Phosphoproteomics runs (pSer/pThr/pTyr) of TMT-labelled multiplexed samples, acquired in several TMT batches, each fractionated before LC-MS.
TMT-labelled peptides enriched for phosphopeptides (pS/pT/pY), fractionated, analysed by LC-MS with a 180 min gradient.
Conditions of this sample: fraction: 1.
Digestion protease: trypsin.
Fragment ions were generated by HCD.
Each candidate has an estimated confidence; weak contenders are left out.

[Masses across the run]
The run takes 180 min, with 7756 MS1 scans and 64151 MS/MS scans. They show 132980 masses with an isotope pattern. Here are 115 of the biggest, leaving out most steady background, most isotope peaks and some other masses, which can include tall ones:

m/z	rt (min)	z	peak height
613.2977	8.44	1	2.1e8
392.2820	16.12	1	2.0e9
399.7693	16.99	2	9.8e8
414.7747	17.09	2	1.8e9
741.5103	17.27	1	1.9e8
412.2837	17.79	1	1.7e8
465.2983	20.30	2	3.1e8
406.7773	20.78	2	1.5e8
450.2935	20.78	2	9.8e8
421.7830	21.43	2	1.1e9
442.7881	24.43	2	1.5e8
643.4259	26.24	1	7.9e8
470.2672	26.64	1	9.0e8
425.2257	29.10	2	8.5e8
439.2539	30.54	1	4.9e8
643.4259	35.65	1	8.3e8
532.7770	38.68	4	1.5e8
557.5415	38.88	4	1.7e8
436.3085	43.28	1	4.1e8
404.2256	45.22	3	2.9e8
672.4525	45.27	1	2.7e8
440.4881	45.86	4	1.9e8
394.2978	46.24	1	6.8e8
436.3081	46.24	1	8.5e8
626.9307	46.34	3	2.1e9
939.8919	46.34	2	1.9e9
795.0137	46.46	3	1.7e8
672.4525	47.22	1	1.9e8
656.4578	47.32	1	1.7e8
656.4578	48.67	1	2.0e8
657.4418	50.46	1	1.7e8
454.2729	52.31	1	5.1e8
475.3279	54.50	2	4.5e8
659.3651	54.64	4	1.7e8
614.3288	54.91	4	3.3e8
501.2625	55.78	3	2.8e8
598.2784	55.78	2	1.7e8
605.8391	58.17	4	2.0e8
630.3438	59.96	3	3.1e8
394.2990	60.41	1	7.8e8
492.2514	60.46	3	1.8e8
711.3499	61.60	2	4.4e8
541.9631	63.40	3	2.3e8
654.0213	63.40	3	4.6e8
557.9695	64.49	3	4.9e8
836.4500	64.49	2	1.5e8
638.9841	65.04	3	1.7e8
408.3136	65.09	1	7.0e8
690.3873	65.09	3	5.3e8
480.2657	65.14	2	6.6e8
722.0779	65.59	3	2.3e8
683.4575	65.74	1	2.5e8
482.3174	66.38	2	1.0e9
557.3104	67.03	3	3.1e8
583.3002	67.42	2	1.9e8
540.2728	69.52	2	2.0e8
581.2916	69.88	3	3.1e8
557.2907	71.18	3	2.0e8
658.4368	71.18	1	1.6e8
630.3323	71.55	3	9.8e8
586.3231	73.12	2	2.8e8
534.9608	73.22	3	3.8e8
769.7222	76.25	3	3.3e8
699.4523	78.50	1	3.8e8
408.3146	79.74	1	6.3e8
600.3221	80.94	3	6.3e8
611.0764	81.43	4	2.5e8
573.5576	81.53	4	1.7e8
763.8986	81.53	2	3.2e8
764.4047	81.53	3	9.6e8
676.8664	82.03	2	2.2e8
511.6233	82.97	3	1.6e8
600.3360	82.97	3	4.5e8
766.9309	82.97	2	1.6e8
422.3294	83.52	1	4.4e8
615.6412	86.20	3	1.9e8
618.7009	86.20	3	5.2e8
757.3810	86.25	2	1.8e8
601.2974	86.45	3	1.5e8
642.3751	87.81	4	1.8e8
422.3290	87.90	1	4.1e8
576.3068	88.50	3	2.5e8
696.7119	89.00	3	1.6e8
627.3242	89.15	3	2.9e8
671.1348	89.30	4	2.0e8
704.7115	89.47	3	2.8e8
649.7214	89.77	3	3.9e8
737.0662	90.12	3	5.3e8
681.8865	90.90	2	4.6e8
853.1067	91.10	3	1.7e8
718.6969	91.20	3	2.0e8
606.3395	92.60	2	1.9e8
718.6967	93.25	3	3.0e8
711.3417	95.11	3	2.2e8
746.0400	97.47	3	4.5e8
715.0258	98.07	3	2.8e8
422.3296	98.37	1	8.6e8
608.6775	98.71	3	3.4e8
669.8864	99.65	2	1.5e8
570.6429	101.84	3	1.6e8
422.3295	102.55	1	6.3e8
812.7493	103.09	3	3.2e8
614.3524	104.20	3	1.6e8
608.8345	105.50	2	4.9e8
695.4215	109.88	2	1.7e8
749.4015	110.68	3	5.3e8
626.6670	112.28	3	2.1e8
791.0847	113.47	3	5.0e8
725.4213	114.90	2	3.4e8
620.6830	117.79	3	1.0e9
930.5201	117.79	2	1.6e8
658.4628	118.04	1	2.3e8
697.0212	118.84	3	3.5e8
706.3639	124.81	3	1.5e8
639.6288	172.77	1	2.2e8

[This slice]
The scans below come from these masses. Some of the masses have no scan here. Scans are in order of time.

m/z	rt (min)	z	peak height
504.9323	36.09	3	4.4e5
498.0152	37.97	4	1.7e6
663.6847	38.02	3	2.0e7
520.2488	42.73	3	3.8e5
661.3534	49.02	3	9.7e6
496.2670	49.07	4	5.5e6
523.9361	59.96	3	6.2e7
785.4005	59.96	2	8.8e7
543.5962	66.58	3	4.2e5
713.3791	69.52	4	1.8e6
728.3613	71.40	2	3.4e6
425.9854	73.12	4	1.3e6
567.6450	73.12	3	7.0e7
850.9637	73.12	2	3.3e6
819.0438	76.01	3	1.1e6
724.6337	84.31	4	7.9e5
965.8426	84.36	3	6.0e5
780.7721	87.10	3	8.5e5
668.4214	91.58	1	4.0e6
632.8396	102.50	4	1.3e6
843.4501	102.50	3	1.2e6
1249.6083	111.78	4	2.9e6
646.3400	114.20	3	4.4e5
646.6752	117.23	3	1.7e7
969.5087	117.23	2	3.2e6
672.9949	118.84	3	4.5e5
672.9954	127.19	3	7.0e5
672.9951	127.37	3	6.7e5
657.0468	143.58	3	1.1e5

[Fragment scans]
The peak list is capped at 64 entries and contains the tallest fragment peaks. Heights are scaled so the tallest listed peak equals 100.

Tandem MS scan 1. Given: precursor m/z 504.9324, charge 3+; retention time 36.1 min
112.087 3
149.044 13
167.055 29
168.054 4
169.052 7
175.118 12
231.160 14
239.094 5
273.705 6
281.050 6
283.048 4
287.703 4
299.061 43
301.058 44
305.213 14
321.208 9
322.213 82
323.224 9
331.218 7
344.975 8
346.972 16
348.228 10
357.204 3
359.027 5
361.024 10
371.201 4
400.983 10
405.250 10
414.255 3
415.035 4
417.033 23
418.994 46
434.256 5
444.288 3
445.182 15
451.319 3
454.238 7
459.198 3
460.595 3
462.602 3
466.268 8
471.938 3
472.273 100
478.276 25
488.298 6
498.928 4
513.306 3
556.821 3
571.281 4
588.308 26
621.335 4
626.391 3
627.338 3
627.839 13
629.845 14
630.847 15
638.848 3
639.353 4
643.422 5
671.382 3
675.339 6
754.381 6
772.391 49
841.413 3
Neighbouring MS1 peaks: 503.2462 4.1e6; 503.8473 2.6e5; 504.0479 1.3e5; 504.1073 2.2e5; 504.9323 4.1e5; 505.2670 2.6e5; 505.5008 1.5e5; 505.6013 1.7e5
Annotation: 175.118 [y1 +R], 588.308 [y5], 675.339 [y6 +S], 772.391 [y7 +P], 231.160 [b1 2+ +(+304.21)-R], 287.703 [b2 2+ +L], 371.201 [b3 2+ +S(+79.97)], 571.281 [y5-NH3], 754.381 [y7-H2O], 841.413 [y8-H3PO4], 643.422 [b3-H3PO4], 322.213 [b3-H3PO4 2+], 414.255 [b5-H3PO4 2+], 454.238 [b5-H2O 2+], 513.306 [b7-H3PO4 2+], 556.821 [b8-H3PO4 2+], 472.273 [precursor-H3PO4 3+], 498.928 [precursor-H2O 3+], 112.087 [imm R-NH3], 305.213 [intact tag]
Call: (+304.21)-RLS(+79.97)PSPTSQR (almost certain)

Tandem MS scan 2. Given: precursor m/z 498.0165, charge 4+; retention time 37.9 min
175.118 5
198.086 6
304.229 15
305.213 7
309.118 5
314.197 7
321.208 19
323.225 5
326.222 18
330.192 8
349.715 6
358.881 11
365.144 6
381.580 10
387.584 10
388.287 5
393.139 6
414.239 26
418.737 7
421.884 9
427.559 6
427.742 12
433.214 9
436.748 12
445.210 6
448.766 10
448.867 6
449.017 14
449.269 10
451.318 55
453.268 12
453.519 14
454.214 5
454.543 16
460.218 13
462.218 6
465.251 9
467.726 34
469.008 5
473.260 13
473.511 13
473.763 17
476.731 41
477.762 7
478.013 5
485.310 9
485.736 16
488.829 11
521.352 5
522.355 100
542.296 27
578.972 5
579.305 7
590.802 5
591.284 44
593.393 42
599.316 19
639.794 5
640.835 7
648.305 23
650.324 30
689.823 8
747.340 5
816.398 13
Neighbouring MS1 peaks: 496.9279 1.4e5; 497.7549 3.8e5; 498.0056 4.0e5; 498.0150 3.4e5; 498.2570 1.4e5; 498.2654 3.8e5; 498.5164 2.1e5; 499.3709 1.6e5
Annotation: 451.318 [y1 +K(+304.21)], 522.355 [y2 +A], 593.393 [y3 +A], 485.736 [b6 2+], 591.284 [b8 2+ +PN], 648.305 [b9 2+ +N], 314.197 [b3-H3PO4 2+], 349.715 [b4-H3PO4 2+], 433.214 [b5-H2O 2+], 436.748 [b6-H3PO4 2+], 476.731 [b6-H2O 2+], 542.296 [b8-H3PO4 2+], 599.316 [b9-H3PO4 2+], 639.794 [b9-NH3 2+], 689.823 [b10-H2O 2+], 305.213 [intact tag]
Call: (+304.21)-RPS(+79.97)ASSPNNTAAK(+304.21) (more likely than not) / (+304.21)-RPSASS(+79.97)PNNTAAK(+304.21) (less likely)

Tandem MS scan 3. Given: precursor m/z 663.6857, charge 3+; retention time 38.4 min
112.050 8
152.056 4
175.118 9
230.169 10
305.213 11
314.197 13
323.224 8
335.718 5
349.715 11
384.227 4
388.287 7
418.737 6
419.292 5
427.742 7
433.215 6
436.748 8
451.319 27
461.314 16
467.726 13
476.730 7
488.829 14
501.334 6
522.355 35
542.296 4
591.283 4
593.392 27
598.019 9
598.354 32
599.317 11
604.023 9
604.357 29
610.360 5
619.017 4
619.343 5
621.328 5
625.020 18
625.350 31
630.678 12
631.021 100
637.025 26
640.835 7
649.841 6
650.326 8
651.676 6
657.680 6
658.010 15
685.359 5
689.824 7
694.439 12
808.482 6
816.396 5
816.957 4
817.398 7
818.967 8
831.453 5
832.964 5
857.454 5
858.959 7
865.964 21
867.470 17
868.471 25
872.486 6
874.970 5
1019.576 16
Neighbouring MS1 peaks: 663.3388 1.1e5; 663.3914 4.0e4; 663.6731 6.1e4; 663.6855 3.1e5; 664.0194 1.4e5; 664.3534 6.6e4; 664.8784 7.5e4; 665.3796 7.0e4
Annotation: 451.319 [y1 +K(+304.21)], 522.355 [y2 +A], 593.392 [y3 +A], 694.439 [y4 +T], 808.482 [y5 +N], 1019.576 [y7 +PN], 461.314 [b1 +(+304.21)-R], 591.283 [b8 2+], 314.197 [b3-H3PO4 2+], 349.715 [b4-H3PO4 2+], 433.215 [b5-H2O 2+], 872.486 [b6-H3PO4], 436.748 [b6-H3PO4 2+], 476.730 [b6-H2O 2+], 542.296 [b8-H3PO4 2+], 599.317 [b9-H3PO4 2+], 649.841 [b10-H3PO4 2+], 689.824 [b10-H2O 2+], 685.359 [b11-H3PO4 2+], 631.021 [precursor-H3PO4 3+], 657.680 [precursor-H2O 3+], 658.010 [precursor-NH3 3+], 305.213 [intact tag]
Call: (+304.21)-RPS(+79.97)ASSPNNTAAK(+304.21) (highly likely) / (+304.21)-RPSASS(+79.97)PNNTAAK(+304.21) (less likely)

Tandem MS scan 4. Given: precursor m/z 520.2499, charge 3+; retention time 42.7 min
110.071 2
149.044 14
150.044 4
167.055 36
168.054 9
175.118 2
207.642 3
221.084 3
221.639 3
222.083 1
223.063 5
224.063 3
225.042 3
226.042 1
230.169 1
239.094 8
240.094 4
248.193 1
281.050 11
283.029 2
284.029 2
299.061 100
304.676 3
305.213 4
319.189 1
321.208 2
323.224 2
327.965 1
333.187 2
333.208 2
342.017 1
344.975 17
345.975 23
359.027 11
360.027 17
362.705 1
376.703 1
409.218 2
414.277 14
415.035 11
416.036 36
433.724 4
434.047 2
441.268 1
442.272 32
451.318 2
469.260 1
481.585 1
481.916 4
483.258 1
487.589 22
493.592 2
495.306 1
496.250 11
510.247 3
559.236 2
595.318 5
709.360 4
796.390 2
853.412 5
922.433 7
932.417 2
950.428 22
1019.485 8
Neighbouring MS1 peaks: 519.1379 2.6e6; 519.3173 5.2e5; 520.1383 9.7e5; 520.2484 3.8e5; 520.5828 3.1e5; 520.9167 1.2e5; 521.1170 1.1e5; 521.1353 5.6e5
Annotation: 175.118 [y1 +R], 409.218 [y3 +FS], 496.250 [y4 +S], 595.318 [y5 +V], 709.360 [y6 +N], 796.390 [y7 +S], 853.412 [y8 +G], 559.236 [y10 2+ +PS(+79.97)], 442.272 [b1 +(+304.21)-H], 221.639 [b1 2+], 922.433 [y9-H3PO4], 1019.485 [y10-H3PO4], 510.247 [y10-H3PO4 2+], 304.676 [b3-H3PO4 2+], 333.187 [b4-H3PO4 2+], 376.703 [b5-H3PO4 2+], 433.724 [b6-H3PO4 2+], 483.258 [b7-H3PO4 2+], 414.277 [a1], 487.589 [precursor-H3PO4 3+], 110.071 [imm H], 305.213 [intact tag]
Call: (+304.21)-HPS(+79.97)GSNVSFSR (almost certain)

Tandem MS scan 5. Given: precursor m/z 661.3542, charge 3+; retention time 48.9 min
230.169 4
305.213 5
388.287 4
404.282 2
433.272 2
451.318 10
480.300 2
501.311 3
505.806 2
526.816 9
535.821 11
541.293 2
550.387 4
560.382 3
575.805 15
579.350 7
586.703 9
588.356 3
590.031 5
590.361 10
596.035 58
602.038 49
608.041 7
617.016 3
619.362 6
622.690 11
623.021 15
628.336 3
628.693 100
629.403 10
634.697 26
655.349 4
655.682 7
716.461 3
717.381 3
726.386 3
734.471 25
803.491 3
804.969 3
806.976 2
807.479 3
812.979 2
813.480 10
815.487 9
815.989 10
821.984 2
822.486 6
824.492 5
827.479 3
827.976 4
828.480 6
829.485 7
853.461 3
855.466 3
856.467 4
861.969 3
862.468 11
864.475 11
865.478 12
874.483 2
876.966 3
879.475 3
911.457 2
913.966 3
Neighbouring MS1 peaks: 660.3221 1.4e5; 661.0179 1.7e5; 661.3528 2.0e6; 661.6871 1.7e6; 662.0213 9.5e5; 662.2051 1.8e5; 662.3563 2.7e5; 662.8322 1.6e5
Annotation: 451.318 [y1 +K(+304.21)], 550.387 [y2 +V], 734.471 [y4 +PS], 628.336 [y8 2+], 404.282 [b1 +(+304.21)-V], 560.382 [b2 +R], 541.293 [b6 2+], 716.461 [y4-H2O], 803.491 [y5-H3PO4], 480.300 [y6-H3PO4 2+], 579.350 [y8-H3PO4 2+], 629.403 [b3-H3PO4], 575.805 [b7-H3PO4 2+], 717.381 [b10-H3PO4 2+], 628.693 [precursor-H3PO4 3+], 655.349 [precursor-H2O 3+], 655.682 [precursor-NH3 3+], 305.213 [intact tag]
Call: (+304.21)-VRS(+79.97)PTRS(+79.97)PSVK(+304.21) (almost certain)

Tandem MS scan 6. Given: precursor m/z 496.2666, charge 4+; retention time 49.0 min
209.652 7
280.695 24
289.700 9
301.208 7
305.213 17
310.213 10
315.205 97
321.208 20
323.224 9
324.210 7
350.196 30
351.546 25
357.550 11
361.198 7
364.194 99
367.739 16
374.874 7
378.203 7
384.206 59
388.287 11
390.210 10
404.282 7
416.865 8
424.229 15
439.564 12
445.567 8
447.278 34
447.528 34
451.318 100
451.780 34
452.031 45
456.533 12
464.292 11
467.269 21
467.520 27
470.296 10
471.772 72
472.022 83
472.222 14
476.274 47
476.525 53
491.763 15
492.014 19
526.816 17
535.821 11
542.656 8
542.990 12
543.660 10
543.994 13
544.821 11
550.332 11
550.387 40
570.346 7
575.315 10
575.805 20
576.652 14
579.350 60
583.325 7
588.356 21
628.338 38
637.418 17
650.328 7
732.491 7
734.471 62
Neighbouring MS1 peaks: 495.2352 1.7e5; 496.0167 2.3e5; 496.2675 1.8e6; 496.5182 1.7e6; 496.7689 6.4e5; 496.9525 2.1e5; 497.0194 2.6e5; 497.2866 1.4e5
Same neutral mass as scan 5, at another charge and at about the same time. Shared peaks include that scan's b1, y1, y2, y4 and y8 2+.
Annotation: 451.318 [y1 +K(+304.21)], 550.387 [y2 +V], 637.418 [y3 +S], 734.471 [y4 +P], 367.739 [y4 2+], 628.338 [y8 2+], 404.282 [b1 +(+304.21)-V], 280.695 [b2 2+ +R], 364.194 [b3 2+ +S(+79.97)], 361.198 [b6 3+ +PTR], 416.865 [b7 3+ +S(+79.97)], 579.350 [y8-H3PO4 2+], 315.205 [b3-H3PO4 2+], 575.805 [b7-H3PO4 2+], 471.772 [precursor-H3PO4 4+], 491.763 [precursor-H2O 4+], 492.014 [precursor-NH3 4+], 305.213 [intact tag], 472.022 [precursor-H3PO4 4+ isotope]
Call: (+304.21)-VRS(+79.97)PTRS(+79.97)PSVK(+304.21) (highly likely) / (+304.21)-VRS(+79.97)PT(+79.97)RSPSVK(+304.21) (less likely)

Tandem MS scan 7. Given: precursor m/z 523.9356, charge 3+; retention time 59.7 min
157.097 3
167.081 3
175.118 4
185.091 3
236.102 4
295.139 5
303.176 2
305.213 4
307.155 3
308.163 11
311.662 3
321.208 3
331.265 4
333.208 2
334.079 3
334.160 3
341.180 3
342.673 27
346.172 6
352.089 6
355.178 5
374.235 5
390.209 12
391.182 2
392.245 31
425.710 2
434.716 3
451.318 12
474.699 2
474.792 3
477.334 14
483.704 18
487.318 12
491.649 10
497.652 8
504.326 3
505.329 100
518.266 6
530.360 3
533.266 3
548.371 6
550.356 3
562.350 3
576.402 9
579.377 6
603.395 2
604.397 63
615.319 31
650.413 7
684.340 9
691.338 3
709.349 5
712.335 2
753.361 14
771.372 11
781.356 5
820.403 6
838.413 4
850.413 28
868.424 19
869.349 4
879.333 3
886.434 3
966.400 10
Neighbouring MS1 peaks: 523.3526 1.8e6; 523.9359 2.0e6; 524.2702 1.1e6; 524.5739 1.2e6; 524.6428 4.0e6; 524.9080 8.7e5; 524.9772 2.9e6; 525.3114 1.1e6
Annotation: 175.118 [y1 +R], 303.176 [y2 +Q], 390.209 [y3 +S], 518.266 [y4 +Q], 615.319 [y5 +P], 308.163 [y5 2+], 869.349 [y7 +SS(+79.97)], 966.400 [y8 +P], 483.704 [y8 2+], 392.245 [b1 +(+304.21)-S], 505.329 [b2 +I], 604.397 [b3 +V], 684.340 [y6-H3PO4], 342.673 [y6-H3PO4 2+], 771.372 [y7-H3PO4], 868.424 [y8-H3PO4], 434.716 [y8-H3PO4 2+], 474.699 [y8-H2O 2+], 487.318 [b2-H2O], 477.334 [a2], 576.402 [a3], 157.097 [int. PS-CO], 167.081 [int. PS-H2O], 185.091 [int. PS], 334.079 [int. PSS(+79.97)-H2O], 352.089 [int. PSS(+79.97)], 305.213 [intact tag]
Call: (+304.21)-SIVPSS(+79.97)PQSQR (almost certain)

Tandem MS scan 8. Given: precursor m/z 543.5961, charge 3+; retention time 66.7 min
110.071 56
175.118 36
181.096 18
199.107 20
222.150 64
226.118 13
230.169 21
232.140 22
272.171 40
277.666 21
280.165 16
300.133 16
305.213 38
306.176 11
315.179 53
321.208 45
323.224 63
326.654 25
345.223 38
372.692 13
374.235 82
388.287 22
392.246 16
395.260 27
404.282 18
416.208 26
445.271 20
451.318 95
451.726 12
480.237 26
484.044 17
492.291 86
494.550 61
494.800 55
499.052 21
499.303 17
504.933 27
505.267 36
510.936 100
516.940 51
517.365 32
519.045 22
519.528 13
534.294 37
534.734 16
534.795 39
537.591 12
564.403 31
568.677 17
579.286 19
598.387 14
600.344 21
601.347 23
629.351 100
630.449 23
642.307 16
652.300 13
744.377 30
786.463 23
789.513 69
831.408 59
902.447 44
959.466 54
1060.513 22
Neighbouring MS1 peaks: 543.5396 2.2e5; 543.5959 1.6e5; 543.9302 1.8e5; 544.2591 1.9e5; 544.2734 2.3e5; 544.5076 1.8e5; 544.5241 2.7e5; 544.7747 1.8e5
Annotation: 175.118 [y1 +R], 232.140 [y2 +G], 345.223 [y3 +L], 492.291 [y4 +F], 629.351 [y5 +H], 315.179 [y5 2+], 744.377 [y6 +D], 372.692 [y6 2+], 831.408 [y7 +S], 416.208 [y7 2+], 902.447 [y8 +A], 451.726 [y8 2+], 959.466 [y9 +G], 480.237 [y9 2+], 1060.513 [y10 +T], 579.286 [y11 2+ +P], 652.300 [b3-H2O], 510.936 [precursor-H3PO4 3+], 537.591 [precursor-H2O 3+], 110.071 [imm H], 305.213 [intact tag]
Call: (+304.21)-S(+79.97)PTGASDHFLGR (almost certain)

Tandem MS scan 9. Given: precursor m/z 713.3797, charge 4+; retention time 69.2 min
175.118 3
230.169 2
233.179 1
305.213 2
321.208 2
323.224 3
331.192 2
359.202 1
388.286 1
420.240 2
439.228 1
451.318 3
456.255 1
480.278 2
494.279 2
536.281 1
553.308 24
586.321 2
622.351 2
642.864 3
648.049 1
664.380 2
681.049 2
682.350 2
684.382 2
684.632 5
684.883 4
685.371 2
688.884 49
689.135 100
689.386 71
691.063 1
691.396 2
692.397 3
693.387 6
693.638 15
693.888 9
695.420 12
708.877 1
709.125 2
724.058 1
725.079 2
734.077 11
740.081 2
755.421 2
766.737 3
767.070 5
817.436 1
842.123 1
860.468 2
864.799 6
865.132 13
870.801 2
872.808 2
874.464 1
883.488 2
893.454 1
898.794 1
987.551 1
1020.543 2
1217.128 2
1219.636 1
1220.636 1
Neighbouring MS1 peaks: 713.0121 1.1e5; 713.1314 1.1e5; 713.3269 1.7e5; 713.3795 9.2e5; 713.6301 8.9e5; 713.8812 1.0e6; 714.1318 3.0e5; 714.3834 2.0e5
Annotation: 175.118 [y1 +R], 359.202 [y3 +PS], 456.255 [y4 +P], 553.308 [y5 +P], 682.350 [y6 +E], 622.351 [y8 2+ +K(+304.21)E], 420.240 [b1 +(+304.21)-D], 987.551 [b6], 494.279 [b6 2+], 586.321 [b8 2+ +PS], 642.864 [b9 2+ +L], 692.397 [b10 2+ +V], 766.737 [b15 3+], 439.228 [y4-NH3], 536.281 [y5-NH3], 685.371 [y10-H3PO4 2+], 883.488 [y14-H3PO4 2+], 755.421 [b12-H3PO4 2+], 688.884 [precursor-H3PO4 4+], 708.877 [precursor-H2O 4+], 709.125 [precursor-NH3 4+], 691.396 [int. K(+304.21)EE], 305.213 [intact tag], 689.135 [precursor-H3PO4 4+ isotope], 689.386 [precursor-H3PO4 4+ 2nd isotope], 767.070 [b15 3+ isotope]
Call: (+304.21)-DRPVSQPSLVGS(+79.97)K(+304.21)EEPPPSR (almost certain)

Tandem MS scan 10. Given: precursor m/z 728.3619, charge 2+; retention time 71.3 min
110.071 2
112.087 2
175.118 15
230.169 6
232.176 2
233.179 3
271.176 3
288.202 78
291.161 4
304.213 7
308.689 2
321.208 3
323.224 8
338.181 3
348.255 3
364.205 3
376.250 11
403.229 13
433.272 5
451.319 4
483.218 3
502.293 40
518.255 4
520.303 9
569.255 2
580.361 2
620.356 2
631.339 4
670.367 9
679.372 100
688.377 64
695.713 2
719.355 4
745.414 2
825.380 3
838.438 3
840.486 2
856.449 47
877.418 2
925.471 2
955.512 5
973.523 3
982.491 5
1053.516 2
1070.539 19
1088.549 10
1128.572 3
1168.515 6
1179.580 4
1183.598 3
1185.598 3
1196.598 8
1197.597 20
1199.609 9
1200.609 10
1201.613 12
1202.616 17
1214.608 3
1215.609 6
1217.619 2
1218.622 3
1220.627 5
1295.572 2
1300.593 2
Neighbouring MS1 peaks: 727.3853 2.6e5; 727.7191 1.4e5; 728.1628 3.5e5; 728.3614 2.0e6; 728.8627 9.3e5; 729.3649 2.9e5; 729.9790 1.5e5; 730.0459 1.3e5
Annotation: 175.118 [y1 +R], 288.202 [y2 +I], 403.229 [y3 +D], 518.255 [y4 +D], 631.339 [y5 +L], 856.449 [y7 +PQ], 376.250 [b1 +(+304.21)-A], 433.272 [b2 +G], 825.380 [b5 +S(+79.97)PQ], 1168.515 [b8 +LDD], 271.176 [y2-NH3], 838.438 [y7-H2O], 925.471 [y8-H3PO4], 982.491 [y9-H3PO4], 502.293 [b3-H3PO4], 840.486 [b6-H3PO4], 955.512 [b7-H3PO4], 1070.539 [b8-H3PO4], 348.255 [a1], 679.372 [precursor-H3PO4 2+], 719.355 [precursor-H2O 2+], 569.255 [int. PQLDD], 112.087 [imm R-NH3]
Call: (+304.21)-AGS(+79.97)PQLDDIR (almost certain)

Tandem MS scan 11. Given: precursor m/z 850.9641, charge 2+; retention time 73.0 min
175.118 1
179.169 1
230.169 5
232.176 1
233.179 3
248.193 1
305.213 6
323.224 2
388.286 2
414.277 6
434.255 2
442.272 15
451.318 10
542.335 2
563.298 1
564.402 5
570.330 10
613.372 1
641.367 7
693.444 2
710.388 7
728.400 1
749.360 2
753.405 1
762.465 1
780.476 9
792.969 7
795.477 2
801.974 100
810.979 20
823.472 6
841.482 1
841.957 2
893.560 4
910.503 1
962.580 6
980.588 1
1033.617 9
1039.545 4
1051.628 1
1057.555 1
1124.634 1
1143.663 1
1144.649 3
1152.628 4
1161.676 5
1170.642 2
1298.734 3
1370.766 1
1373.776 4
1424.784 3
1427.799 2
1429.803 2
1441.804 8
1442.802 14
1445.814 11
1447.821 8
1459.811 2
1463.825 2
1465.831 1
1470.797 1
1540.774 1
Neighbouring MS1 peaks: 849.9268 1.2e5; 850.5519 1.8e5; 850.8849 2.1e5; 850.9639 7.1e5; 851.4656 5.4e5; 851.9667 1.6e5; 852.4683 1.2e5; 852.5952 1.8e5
Annotation: 451.318 [y1 +K(+304.21)], 564.402 [y2 +L], 693.444 [y3 +E], 780.476 [y4 +S], 893.560 [y5 +I], 442.272 [b1 +(+304.21)-H], 570.330 [b2 +Q], 641.367 [b3 +A], 762.465 [y4-H2O], 962.580 [y6-H3PO4], 1033.617 [y7-H3PO4], 1161.676 [y8-H3PO4], 710.388 [b4-H3PO4], 823.472 [b5-H3PO4], 910.503 [b6-H3PO4], 1039.545 [b7-H3PO4], 1152.628 [b8-H3PO4], 414.277 [a1], 542.335 [a2], 613.372 [a3], 801.974 [precursor-H3PO4 2+], 841.957 [precursor-H2O 2+], 305.213 [intact tag]
Call: (+304.21)-HQAS(+79.97)ISELK(+304.21) (more likely than not) / (+304.21)-HQASIS(+79.97)ELK(+304.21) (less likely)

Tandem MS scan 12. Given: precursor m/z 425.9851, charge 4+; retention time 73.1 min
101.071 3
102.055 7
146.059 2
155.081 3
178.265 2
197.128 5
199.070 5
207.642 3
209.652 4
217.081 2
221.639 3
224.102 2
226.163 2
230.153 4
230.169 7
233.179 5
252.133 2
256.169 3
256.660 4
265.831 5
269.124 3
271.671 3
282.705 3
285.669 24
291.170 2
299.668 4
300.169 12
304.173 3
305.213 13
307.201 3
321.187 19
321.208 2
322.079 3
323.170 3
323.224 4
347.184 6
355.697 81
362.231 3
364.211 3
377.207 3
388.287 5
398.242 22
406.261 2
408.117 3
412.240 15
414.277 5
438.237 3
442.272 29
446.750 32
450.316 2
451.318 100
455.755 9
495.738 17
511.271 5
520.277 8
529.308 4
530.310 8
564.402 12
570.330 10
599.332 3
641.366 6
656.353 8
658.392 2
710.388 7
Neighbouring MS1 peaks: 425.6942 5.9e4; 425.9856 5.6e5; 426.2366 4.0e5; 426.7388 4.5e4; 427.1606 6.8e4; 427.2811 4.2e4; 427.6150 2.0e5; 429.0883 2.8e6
Annotation: 451.318 [y1 +K(+304.21)], 226.163 [y1 2+], 564.402 [y2 +L], 282.705 [y2 2+], 442.272 [b1 +(+304.21)-H], 221.639 [b1 2+], 570.330 [b2 +Q], 285.669 [b2 2+], 641.366 [b3 +A], 321.187 [b3 2+], 710.388 [b4-H3PO4], 355.697 [b4-H3PO4 2+], 412.240 [b5-H3PO4 2+], 455.755 [b6-H3PO4 2+], 495.738 [b6-H2O 2+], 520.277 [b7-H3PO4 2+], 414.277 [a1], 199.070 [int. SE-H2O], 217.081 [int. SE], 101.071 [imm Q], 102.055 [imm E], 305.213 [intact tag]
Call: (+304.21)-HQAS(+79.97)ISELK(+304.21) (almost certain)

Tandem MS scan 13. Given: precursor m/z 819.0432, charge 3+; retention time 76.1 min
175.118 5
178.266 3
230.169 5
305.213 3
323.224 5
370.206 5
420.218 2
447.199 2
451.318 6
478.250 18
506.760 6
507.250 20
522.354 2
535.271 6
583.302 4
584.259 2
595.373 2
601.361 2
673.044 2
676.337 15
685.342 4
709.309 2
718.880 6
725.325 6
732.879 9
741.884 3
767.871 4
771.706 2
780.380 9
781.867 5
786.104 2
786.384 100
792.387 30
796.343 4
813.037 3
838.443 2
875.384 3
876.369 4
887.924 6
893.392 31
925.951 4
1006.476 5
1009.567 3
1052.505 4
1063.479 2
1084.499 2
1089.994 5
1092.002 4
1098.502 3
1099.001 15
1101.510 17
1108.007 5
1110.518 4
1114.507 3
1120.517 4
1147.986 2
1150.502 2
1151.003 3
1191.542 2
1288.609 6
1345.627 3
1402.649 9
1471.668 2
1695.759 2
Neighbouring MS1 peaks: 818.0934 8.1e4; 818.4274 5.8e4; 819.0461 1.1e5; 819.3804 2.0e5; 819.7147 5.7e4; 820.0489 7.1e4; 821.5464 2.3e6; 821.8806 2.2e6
Annotation: 175.118 [y1 +R], 420.218 [y4 +SGT], 507.250 [y5 +S], 709.309 [y7 +SD], 796.343 [y8 +S], 893.392 [y9 +P], 447.199 [y9 2+], 1006.476 [y10 +L], 1120.517 [y11 +N], 1288.609 [y13 +PA], 1345.627 [y14 +G], 1402.649 [y15 +G], 583.302 [b2 +(+304.21)-YD], 370.206 [b3 2+ +R], 584.259 [b7 2+], 725.325 [b10 2+ +PAN], 781.867 [b11 2+ +L], 875.384 [y9-H2O], 876.369 [y9-NH3], 1471.668 [y16-H3PO4], 887.924 [y18-H3PO4 2+], 478.250 [b5-H3PO4 2+], 506.760 [b6-H3PO4 2+], 535.271 [b7-H3PO4 2+], 676.337 [b10-H3PO4 2+], 732.879 [b11-H3PO4 2+], 925.951 [b15-H3PO4 2+], 786.384 [precursor-H3PO4 3+], 813.037 [precursor-H2O 3+], 305.213 [intact tag]
Call: (+304.21)-YDRFS(+79.97)GGPANLPSSDSSGTR (almost certain)

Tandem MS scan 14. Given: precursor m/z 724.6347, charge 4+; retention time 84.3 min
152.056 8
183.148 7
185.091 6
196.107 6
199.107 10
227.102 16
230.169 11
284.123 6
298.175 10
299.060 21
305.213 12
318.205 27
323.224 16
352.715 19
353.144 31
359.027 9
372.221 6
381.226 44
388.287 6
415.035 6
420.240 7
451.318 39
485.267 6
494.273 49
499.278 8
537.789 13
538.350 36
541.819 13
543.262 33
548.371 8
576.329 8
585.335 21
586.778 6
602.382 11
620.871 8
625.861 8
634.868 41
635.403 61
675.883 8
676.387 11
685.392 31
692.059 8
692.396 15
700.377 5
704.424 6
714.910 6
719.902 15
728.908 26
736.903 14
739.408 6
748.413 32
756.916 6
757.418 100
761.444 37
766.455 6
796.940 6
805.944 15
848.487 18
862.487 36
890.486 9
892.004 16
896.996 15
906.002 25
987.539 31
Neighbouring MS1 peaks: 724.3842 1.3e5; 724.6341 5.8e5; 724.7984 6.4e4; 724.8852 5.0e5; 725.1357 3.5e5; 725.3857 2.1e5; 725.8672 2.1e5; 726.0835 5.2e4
Annotation: 451.318 [y1 +K(+304.21)], 538.350 [y2 +S], 635.403 [y3 +P], 318.205 [y3 2+], 543.262 [y7 2+], 586.778 [y8 2+ +S], 420.240 [b1 +(+304.21)-D], 541.819 [b4 2+ +K(+304.21)TE], 585.335 [b5 2+ +S], 634.868 [b6 2+ +V], 685.392 [b7 2+ +T], 728.908 [b8 2+ +S], 757.418 [b9 2+ +G], 805.944 [b10 2+ +P], 862.487 [b11 2+ +L], 906.002 [b12 2+ +S], 704.424 [y4-H3PO4], 352.715 [y4-H3PO4 2+], 761.444 [y5-H3PO4], 381.226 [y5-H3PO4 2+], 890.486 [y6-H3PO4], 987.539 [y7-H3PO4], 494.273 [y7-H3PO4 2+], 537.789 [y8-H3PO4 2+], 576.329 [b5-H2O 2+], 625.861 [b6-H2O 2+], 676.387 [b7-H2O 2+], 719.902 [b8-H2O 2+], 748.413 [b9-H2O 2+], 796.940 [b10-H2O 2+], 896.996 [b12-H2O 2+], 185.091 [int. SP], 199.107 [int. PE-CO], 227.102 [int. PE], 284.123 [int. PEG], 298.175 [int. PLS], 305.213 [intact tag]
Call: (+304.21)-DK(+304.21)TESVTSGPLSPEGS(+79.97)PSK(+304.21) (almost certain)

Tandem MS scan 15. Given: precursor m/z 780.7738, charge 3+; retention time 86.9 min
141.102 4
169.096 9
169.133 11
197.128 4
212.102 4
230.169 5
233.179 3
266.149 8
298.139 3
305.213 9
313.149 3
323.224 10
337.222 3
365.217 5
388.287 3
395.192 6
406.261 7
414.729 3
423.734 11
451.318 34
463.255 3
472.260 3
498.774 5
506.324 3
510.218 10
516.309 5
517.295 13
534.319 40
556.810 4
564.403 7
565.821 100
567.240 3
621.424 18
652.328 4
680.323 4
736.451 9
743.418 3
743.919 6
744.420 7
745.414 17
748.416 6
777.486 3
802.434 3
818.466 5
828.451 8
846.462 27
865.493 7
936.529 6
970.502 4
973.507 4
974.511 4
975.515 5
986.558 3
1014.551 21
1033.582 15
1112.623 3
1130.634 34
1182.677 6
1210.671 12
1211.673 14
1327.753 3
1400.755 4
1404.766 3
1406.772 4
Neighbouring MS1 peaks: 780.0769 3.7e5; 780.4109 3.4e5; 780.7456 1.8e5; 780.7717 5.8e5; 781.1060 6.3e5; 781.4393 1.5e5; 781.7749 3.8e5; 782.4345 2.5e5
Annotation: 451.318 [y1 +K(+304.21)], 564.403 [y2 +I], 621.424 [y3 +G], 736.451 [y4 +D], 865.493 [y5 +E], 936.529 [y6 +A], 1033.582 [y7 +P], 517.295 [y7 2+], 1130.634 [y8 +P], 565.821 [y8 2+], 406.261 [b1 +(+304.21)-T], 534.319 [b2 +Q], 745.414 [b4 +PN], 846.462 [b5 +T], 1014.551 [b7 +PA], 1210.671 [b9 +PV], 1404.766 [b11 +PP], 1112.623 [y8-H2O], 556.810 [y8-H2O 2+], 516.309 [b2-H2O], 828.451 [b5-H2O], 506.324 [a2], 818.466 [a5], 986.558 [a7], 1182.677 [a9], 141.102 [int. PA-CO], 169.096 [int. PA], 169.133 [int. PV-CO], 197.128 [int. PV], 212.102 [int. PN], 266.149 [int. PAP], 298.139 [int. PAE], 313.149 [int. PNT], 365.217 [int. PAPV], 395.192 [int. PPAE], 510.218 [int. PPAED], 567.240 [int. PPAEDG], 305.213 [intact tag], 1211.673 [b9 isotope]
Call: (+304.21)-TQPNTPAPVPPAEDGIK(+304.21) (almost certain)

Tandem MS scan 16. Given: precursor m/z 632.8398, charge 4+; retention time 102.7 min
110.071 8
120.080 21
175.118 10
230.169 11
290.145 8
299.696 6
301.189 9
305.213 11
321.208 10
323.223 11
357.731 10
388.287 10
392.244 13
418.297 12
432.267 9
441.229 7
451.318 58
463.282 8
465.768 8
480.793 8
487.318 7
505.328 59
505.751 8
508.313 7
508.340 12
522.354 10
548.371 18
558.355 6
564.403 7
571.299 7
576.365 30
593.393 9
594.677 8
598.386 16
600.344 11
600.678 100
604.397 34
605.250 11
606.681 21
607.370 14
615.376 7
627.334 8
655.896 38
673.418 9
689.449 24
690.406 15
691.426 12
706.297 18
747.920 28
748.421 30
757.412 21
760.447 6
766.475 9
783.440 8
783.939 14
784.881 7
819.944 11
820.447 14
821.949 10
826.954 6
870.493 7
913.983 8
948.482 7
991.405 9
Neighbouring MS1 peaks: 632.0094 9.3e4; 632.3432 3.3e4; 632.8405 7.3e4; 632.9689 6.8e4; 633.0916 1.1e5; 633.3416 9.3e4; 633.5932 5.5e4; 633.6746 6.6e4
Annotation: 451.318 [y1 +K(+304.21)], 598.386 [y2 +F], 299.696 [y2 2+], 766.475 [y4 +PA], 432.267 [y5 2+ +P], 480.793 [y6 2+ +P], 607.370 [y8 2+ +PR], 655.896 [y9 2+ +P], 392.244 [b1 +(+304.21)-S], 505.328 [b2 +L], 604.397 [b3 +V], 691.426 [b4 +S], 784.881 [b12 2+], 690.406 [y10-H3PO4 2+], 747.920 [y11-H3PO4 2+], 783.440 [y12-H3PO4 2+], 826.954 [y13-H3PO4 2+], 913.983 [y15-H3PO4 2+], 487.318 [b2-H2O], 673.418 [b4-H2O], 760.447 [b5-H2O], 120.080 [imm F], 305.213 [intact tag], 748.421 [y11-H3PO4 2+ isotope], 783.939 [y12-H3PO4 2+ isotope]
Call: (+304.21)-SLVSSSADS(+79.97)PPRPPPAFK(+304.21) (almost certain)

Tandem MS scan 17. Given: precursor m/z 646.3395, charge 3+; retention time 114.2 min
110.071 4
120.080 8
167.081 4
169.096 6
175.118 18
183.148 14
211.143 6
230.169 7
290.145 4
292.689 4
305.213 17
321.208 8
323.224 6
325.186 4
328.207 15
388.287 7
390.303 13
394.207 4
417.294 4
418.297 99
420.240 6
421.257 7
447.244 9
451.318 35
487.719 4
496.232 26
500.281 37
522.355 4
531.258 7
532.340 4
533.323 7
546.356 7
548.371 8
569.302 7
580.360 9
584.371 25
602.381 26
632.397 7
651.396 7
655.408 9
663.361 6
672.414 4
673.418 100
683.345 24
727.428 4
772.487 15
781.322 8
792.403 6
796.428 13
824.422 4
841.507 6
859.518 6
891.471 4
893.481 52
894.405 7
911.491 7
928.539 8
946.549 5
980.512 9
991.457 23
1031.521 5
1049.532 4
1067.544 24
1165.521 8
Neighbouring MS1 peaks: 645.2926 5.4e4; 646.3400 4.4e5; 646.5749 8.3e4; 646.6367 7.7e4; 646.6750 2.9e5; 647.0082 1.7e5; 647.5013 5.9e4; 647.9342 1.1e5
Annotation: 175.118 [y1 +R], 290.145 [y2 +D], 500.281 [y4 +PL], 781.322 [y6 +NS(+79.97)], 894.405 [y7 +L], 991.457 [y8 +P], 496.232 [y8 2+], 1165.521 [y10 +SS], 418.297 [b1 +(+304.21)-I], 602.381 [b3 +PS], 673.418 [b4 +A], 772.487 [b5 +V], 859.518 [b6 +S], 946.549 [b7 +S], 569.302 [y5-H3PO4], 683.345 [y6-H3PO4], 796.428 [y7-H3PO4], 893.481 [y8-H3PO4], 447.244 [y8-H3PO4 2+], 487.719 [y8-NH3 2+], 980.512 [y9-H3PO4], 1067.544 [y10-H3PO4], 584.371 [b3-H2O], 655.408 [b4-H2O], 841.507 [b6-H2O], 928.539 [b7-H2O], 390.303 [a1], 183.148 [int. PL-CO], 211.143 [int. PL], 325.186 [int. PLN], 305.213 [intact tag]
Call: (+304.21)-IPSAVSSPLNS(+79.97)PLDR (almost certain)

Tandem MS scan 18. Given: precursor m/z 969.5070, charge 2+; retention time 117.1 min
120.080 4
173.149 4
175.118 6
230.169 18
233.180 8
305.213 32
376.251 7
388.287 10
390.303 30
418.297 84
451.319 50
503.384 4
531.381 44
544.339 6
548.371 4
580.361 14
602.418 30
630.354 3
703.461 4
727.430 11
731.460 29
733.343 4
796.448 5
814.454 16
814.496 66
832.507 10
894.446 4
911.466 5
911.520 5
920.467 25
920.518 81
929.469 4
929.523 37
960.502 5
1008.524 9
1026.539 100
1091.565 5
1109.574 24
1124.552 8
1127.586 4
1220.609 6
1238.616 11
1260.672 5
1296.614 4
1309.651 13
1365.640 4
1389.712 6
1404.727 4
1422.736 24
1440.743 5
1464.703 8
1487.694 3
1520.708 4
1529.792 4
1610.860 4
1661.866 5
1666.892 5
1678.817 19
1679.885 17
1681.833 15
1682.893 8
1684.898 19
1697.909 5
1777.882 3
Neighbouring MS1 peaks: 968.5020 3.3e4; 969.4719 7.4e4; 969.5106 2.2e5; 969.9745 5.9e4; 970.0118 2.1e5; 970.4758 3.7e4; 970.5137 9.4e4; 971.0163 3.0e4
Annotation: 451.319 [y1 +K(+304.21)], 580.361 [y2 +E], 727.430 [y3 +F], 814.454 [y4 +S], 1026.539 [y6 +PD], 1520.708 [y10], 418.297 [b1 +(+304.21)-I], 531.381 [b2 +L], 602.418 [b3 +A], 731.460 [b4 +E], 1124.552 [b7 +T(+79.97)PD], 1487.694 [b10 +SFE], 796.448 [y4-H2O], 1008.524 [y6-H2O], 1109.574 [y7-H3PO4], 1238.616 [y8-H3PO4], 1309.651 [y9-H3PO4], 1422.736 [y10-H3PO4], 814.496 [b5-H3PO4], 1260.672 [b9-H3PO4], 1389.712 [b10-H3PO4], 390.303 [a1], 503.384 [a2], 703.461 [a4], 920.518 [precursor-H3PO4 2+], 960.502 [precursor-H2O 2+], 120.080 [imm F], 305.213 [intact tag]
Call: (+304.21)-ILAET(+79.97)PDSFEK(+304.21) (almost certain)

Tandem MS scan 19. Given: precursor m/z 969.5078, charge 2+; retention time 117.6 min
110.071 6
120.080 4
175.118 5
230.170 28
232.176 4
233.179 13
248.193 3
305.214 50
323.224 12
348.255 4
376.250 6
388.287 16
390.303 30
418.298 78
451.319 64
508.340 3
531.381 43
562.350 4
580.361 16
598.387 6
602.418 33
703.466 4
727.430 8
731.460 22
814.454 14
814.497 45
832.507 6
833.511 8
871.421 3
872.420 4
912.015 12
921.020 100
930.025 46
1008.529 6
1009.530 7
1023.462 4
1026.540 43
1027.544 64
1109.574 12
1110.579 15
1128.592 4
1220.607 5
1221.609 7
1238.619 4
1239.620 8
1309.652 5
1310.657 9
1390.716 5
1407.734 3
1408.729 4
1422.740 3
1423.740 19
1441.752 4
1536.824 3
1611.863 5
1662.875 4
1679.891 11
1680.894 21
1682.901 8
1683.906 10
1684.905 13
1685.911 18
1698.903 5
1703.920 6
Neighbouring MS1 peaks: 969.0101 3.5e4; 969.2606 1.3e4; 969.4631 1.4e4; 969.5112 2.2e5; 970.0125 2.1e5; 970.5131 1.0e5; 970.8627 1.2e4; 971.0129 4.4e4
The same precursor as scan 18. Shared peaks include that scan's b2, b3, b4, y1, y2, y3, y4 and y6.
Annotation: 451.319 [y1 +K(+304.21)], 580.361 [y2 +E], 727.430 [y3 +F], 814.454 [y4 +S], 1026.540 [y6 +PD], 418.298 [b1 +(+304.21)-I], 531.381 [b2 +L], 602.418 [b3 +A], 731.460 [b4 +E], 1009.530 [b6 +T(+79.97)P], 562.350 [y2-H2O], 1008.529 [y6-H2O], 1109.574 [y7-H3PO4], 1238.619 [y8-H3PO4], 1309.652 [y9-H3PO4], 1422.740 [y10-H3PO4], 814.497 [b5-H3PO4], 390.303 [a1], 703.466 [a4], 120.080 [imm F], 305.214 [intact tag], 1110.579 [y7-H3PO4 isotope]
Call: (+304.21)-ILAET(+79.97)PDSFEK(+304.21) (almost certain)

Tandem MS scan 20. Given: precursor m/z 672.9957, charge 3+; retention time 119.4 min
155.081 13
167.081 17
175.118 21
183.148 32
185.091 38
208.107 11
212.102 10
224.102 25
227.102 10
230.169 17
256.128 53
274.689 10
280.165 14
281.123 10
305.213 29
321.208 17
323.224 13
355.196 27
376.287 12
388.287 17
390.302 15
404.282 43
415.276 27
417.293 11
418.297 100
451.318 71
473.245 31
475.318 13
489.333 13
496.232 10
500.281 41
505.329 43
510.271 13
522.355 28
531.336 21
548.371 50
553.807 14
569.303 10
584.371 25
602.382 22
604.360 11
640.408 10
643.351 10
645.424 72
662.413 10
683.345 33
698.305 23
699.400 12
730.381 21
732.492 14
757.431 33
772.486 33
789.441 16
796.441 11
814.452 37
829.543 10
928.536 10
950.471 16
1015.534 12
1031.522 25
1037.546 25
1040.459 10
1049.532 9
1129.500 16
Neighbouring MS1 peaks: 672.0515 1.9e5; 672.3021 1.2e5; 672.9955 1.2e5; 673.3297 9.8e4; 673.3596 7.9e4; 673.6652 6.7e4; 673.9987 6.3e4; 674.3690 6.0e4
Compared with scan 17, the neutral mass is about 79.97 Da heavier. Shared peaks include that scan's b1, b3, b5, y1, y4 and y8 2+.
Annotation: 175.118 [y1 +R], 500.281 [y4 +PLD], 496.232 [y8 2+], 418.297 [b1 +(+304.21)-I], 602.382 [b3 +PS], 772.486 [b5 +AV], 569.303 [y5-H3PO4], 683.345 [y6-H3PO4], 584.371 [b3-H2O], 928.536 [b7-H3PO4], 390.302 [a1], 256.128 [int. PSA], 355.196 [int. PSAV], 305.213 [intact tag]
Call: (+304.21)-IPSAVSS(+79.97)PLNS(+79.97)PLDR (more likely than not) / (+304.21)-IPSAVS(+79.97)SPLNS(+79.97)PLDR (less likely)

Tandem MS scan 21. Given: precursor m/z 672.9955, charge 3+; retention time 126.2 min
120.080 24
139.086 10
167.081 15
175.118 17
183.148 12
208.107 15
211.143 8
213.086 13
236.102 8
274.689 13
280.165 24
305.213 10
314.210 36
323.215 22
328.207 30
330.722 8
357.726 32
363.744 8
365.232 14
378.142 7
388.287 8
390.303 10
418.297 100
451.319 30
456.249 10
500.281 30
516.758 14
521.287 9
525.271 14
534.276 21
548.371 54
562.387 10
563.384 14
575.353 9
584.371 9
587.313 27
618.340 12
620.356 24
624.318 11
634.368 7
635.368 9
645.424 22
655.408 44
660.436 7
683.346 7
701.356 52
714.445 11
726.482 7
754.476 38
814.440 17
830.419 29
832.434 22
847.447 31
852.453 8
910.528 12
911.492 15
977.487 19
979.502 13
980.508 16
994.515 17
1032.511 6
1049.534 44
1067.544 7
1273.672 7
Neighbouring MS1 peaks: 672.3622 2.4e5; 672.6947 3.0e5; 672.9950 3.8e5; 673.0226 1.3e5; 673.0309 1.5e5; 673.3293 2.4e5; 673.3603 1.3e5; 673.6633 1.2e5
Compared with scan 17, this peptide measures about 79.97 Da heavier. Shared peaks include that scan's b1, y1 and y4. Shifted by that mass: scan 17's b5 to 852.453.
Annotation: 175.118 [y1 +R], 500.281 [y4 +PLD], 587.313 [y5 +S], 701.356 [y6 +N], 814.440 [y7 +L], 911.492 [y8 +P], 456.249 [y8 2+], 418.297 [b1 +(+304.21)-I], 852.453 [b5], 683.346 [y6-H2O], 980.508 [y9-H3PO4], 1067.544 [y10-H3PO4], 534.276 [y10-H3PO4 2+], 584.371 [b3-H3PO4], 655.408 [b4-H3PO4], 754.476 [b5-H3PO4], 390.303 [a1], 378.142 [int. S(+79.97)PL], 305.213 [intact tag]
Call: (+304.21)-IPS(+79.97)AVSS(+79.97)PLNSPLDR (highly likely)

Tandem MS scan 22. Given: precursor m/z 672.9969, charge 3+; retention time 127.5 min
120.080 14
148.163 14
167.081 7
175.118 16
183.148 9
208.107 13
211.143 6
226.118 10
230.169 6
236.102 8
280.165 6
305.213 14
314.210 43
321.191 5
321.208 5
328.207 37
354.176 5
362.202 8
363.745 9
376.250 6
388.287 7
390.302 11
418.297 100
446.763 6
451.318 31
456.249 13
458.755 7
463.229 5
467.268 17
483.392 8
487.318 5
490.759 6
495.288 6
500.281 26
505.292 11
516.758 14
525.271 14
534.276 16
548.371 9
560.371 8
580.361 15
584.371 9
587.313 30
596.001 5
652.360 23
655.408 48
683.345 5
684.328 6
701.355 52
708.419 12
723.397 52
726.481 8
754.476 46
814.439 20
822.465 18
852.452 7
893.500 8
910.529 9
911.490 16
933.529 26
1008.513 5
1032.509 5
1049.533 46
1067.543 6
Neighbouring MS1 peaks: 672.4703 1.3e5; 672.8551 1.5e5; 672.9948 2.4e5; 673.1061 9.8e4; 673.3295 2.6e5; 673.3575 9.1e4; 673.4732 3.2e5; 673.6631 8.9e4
The same precursor as scan 21. The peaks in common include scan 21's b5, y1, y4, y5, y6, y7, y8 and y8 2+.
Annotation: 175.118 [y1 +R], 500.281 [y4 +PLD], 587.313 [y5 +S], 701.355 [y6 +N], 814.439 [y7 +L], 911.490 [y8 +P], 456.249 [y8 2+], 418.297 [b1 +(+304.21)-I], 852.452 [b5], 683.345 [y6-H2O], 684.328 [y6-NH3], 490.759 [y9-H3PO4 2+], 1067.543 [y10-H3PO4], 534.276 [y10-H3PO4 2+], 584.371 [b3-H3PO4], 655.408 [b4-H3PO4], 754.476 [b5-H3PO4], 1008.513 [b7-H3PO4], 390.302 [a1], 183.148 [int. PL-CO], 211.143 [int. PL], 305.213 [intact tag]
Call: (+304.21)-IPS(+79.97)AVSS(+79.97)PLNSPLDR (highly likely)

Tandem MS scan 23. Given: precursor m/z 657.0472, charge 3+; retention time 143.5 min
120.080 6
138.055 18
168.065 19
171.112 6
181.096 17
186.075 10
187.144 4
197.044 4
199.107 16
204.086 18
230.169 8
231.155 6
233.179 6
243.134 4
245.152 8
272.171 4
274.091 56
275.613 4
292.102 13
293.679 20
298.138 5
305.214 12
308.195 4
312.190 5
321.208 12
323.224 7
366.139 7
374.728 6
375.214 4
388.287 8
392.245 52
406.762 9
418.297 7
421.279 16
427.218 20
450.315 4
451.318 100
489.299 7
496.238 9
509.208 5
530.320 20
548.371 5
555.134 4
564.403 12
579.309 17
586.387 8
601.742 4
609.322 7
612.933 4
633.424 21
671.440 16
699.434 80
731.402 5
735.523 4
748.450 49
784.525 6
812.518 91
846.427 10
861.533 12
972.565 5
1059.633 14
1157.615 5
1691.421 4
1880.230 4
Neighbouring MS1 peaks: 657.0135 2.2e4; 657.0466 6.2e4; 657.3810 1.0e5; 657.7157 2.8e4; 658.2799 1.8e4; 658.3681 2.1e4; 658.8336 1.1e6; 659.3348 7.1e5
Annotation: 451.318 [y1 +K(+304.21)], 564.403 [y2 +L], 731.402 [y3 +S(+79.97)], 846.427 [y4 +D], 1157.615 [y7 +PTL], 579.309 [y7 2+], 392.245 [b1 +(+304.21)-S], 489.299 [b2 +P], 699.434 [b4 +PI], 812.518 [b5 +L], 633.424 [y3-H3PO4], 748.450 [y4-H3PO4], 374.728 [y4-H3PO4 2+], 861.533 [y5-H3PO4], 1059.633 [y7-H3PO4], 530.320 [y7-H3PO4 2+], 671.440 [a4], 784.525 [a5], 171.112 [int. PT-CO], 181.096 [int. PT-H2O], 199.107 [int. PT], 308.195 [int. PPI], 312.190 [int. LPT], 421.279 [int. PPIL], 427.218 [int. PTLD], 305.214 [intact tag]
Call: (+304.21)-SPPILPTLDS(+79.97)LK(+304.21) (almost certain)

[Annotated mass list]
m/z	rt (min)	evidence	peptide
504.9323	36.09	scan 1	(+304.21)-RLS(+79.97)PSPTSQR
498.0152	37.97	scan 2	(+304.21)-RPS(+79.97)ASSPNNTAAK(+304.21) (site uncertain)
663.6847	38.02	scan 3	(+304.21)-RPS(+79.97)ASSPNNTAAK(+304.21) (site uncertain)
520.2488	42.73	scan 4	(+304.21)-HPS(+79.97)GSNVSFSR
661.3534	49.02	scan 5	(+304.21)-VRS(+79.97)PTRS(+79.97)PSVK(+304.21)
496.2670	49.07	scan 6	(+304.21)-VRS(+79.97)PTRS(+79.97)PSVK(+304.21) (site uncertain)
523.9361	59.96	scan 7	(+304.21)-SIVPSS(+79.97)PQSQR
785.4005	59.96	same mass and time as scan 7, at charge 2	(+304.21)-SIVPSS(+79.97)PQSQR
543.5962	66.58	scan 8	(+304.21)-S(+79.97)PTGASDHFLGR
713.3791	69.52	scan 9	(+304.21)-DRPVSQPSLVGS(+79.97)K(+304.21)EEPPPSR
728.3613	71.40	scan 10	(+304.21)-AGS(+79.97)PQLDDIR
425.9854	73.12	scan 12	(+304.21)-HQAS(+79.97)ISELK(+304.21)
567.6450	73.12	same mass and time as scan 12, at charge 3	(+304.21)-HQAS(+79.97)ISELK(+304.21)
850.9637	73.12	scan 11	(+304.21)-HQAS(+79.97)ISELK(+304.21) (site uncertain)
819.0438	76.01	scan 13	(+304.21)-YDRFS(+79.97)GGPANLPSSDSSGTR
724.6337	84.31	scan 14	(+304.21)-DK(+304.21)TESVTSGPLSPEGS(+79.97)PSK(+304.21)
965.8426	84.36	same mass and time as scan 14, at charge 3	(+304.21)-DK(+304.21)TESVTSGPLSPEGS(+79.97)PSK(+304.21)
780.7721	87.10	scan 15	(+304.21)-TQPNTPAPVPPAEDGIK(+304.21)
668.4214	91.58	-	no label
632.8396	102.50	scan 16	(+304.21)-SLVSSSADS(+79.97)PPRPPPAFK(+304.21)
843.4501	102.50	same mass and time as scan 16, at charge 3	(+304.21)-SLVSSSADS(+79.97)PPRPPPAFK(+304.21)
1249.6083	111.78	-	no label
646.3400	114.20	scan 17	(+304.21)-IPSAVSSPLNS(+79.97)PLDR
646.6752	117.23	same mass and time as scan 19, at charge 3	(+304.21)-ILAET(+79.97)PDSFEK(+304.21)
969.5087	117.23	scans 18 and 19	(+304.21)-ILAET(+79.97)PDSFEK(+304.21)
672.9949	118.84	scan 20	(+304.21)-IPSAVSS(+79.97)PLNS(+79.97)PLDR (site uncertain)
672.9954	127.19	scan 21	(+304.21)-IPS(+79.97)AVSS(+79.97)PLNSPLDR
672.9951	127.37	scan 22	(+304.21)-IPS(+79.97)AVSS(+79.97)PLNSPLDR
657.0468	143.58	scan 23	(+304.21)-SPPILPTLDS(+79.97)LK(+304.21)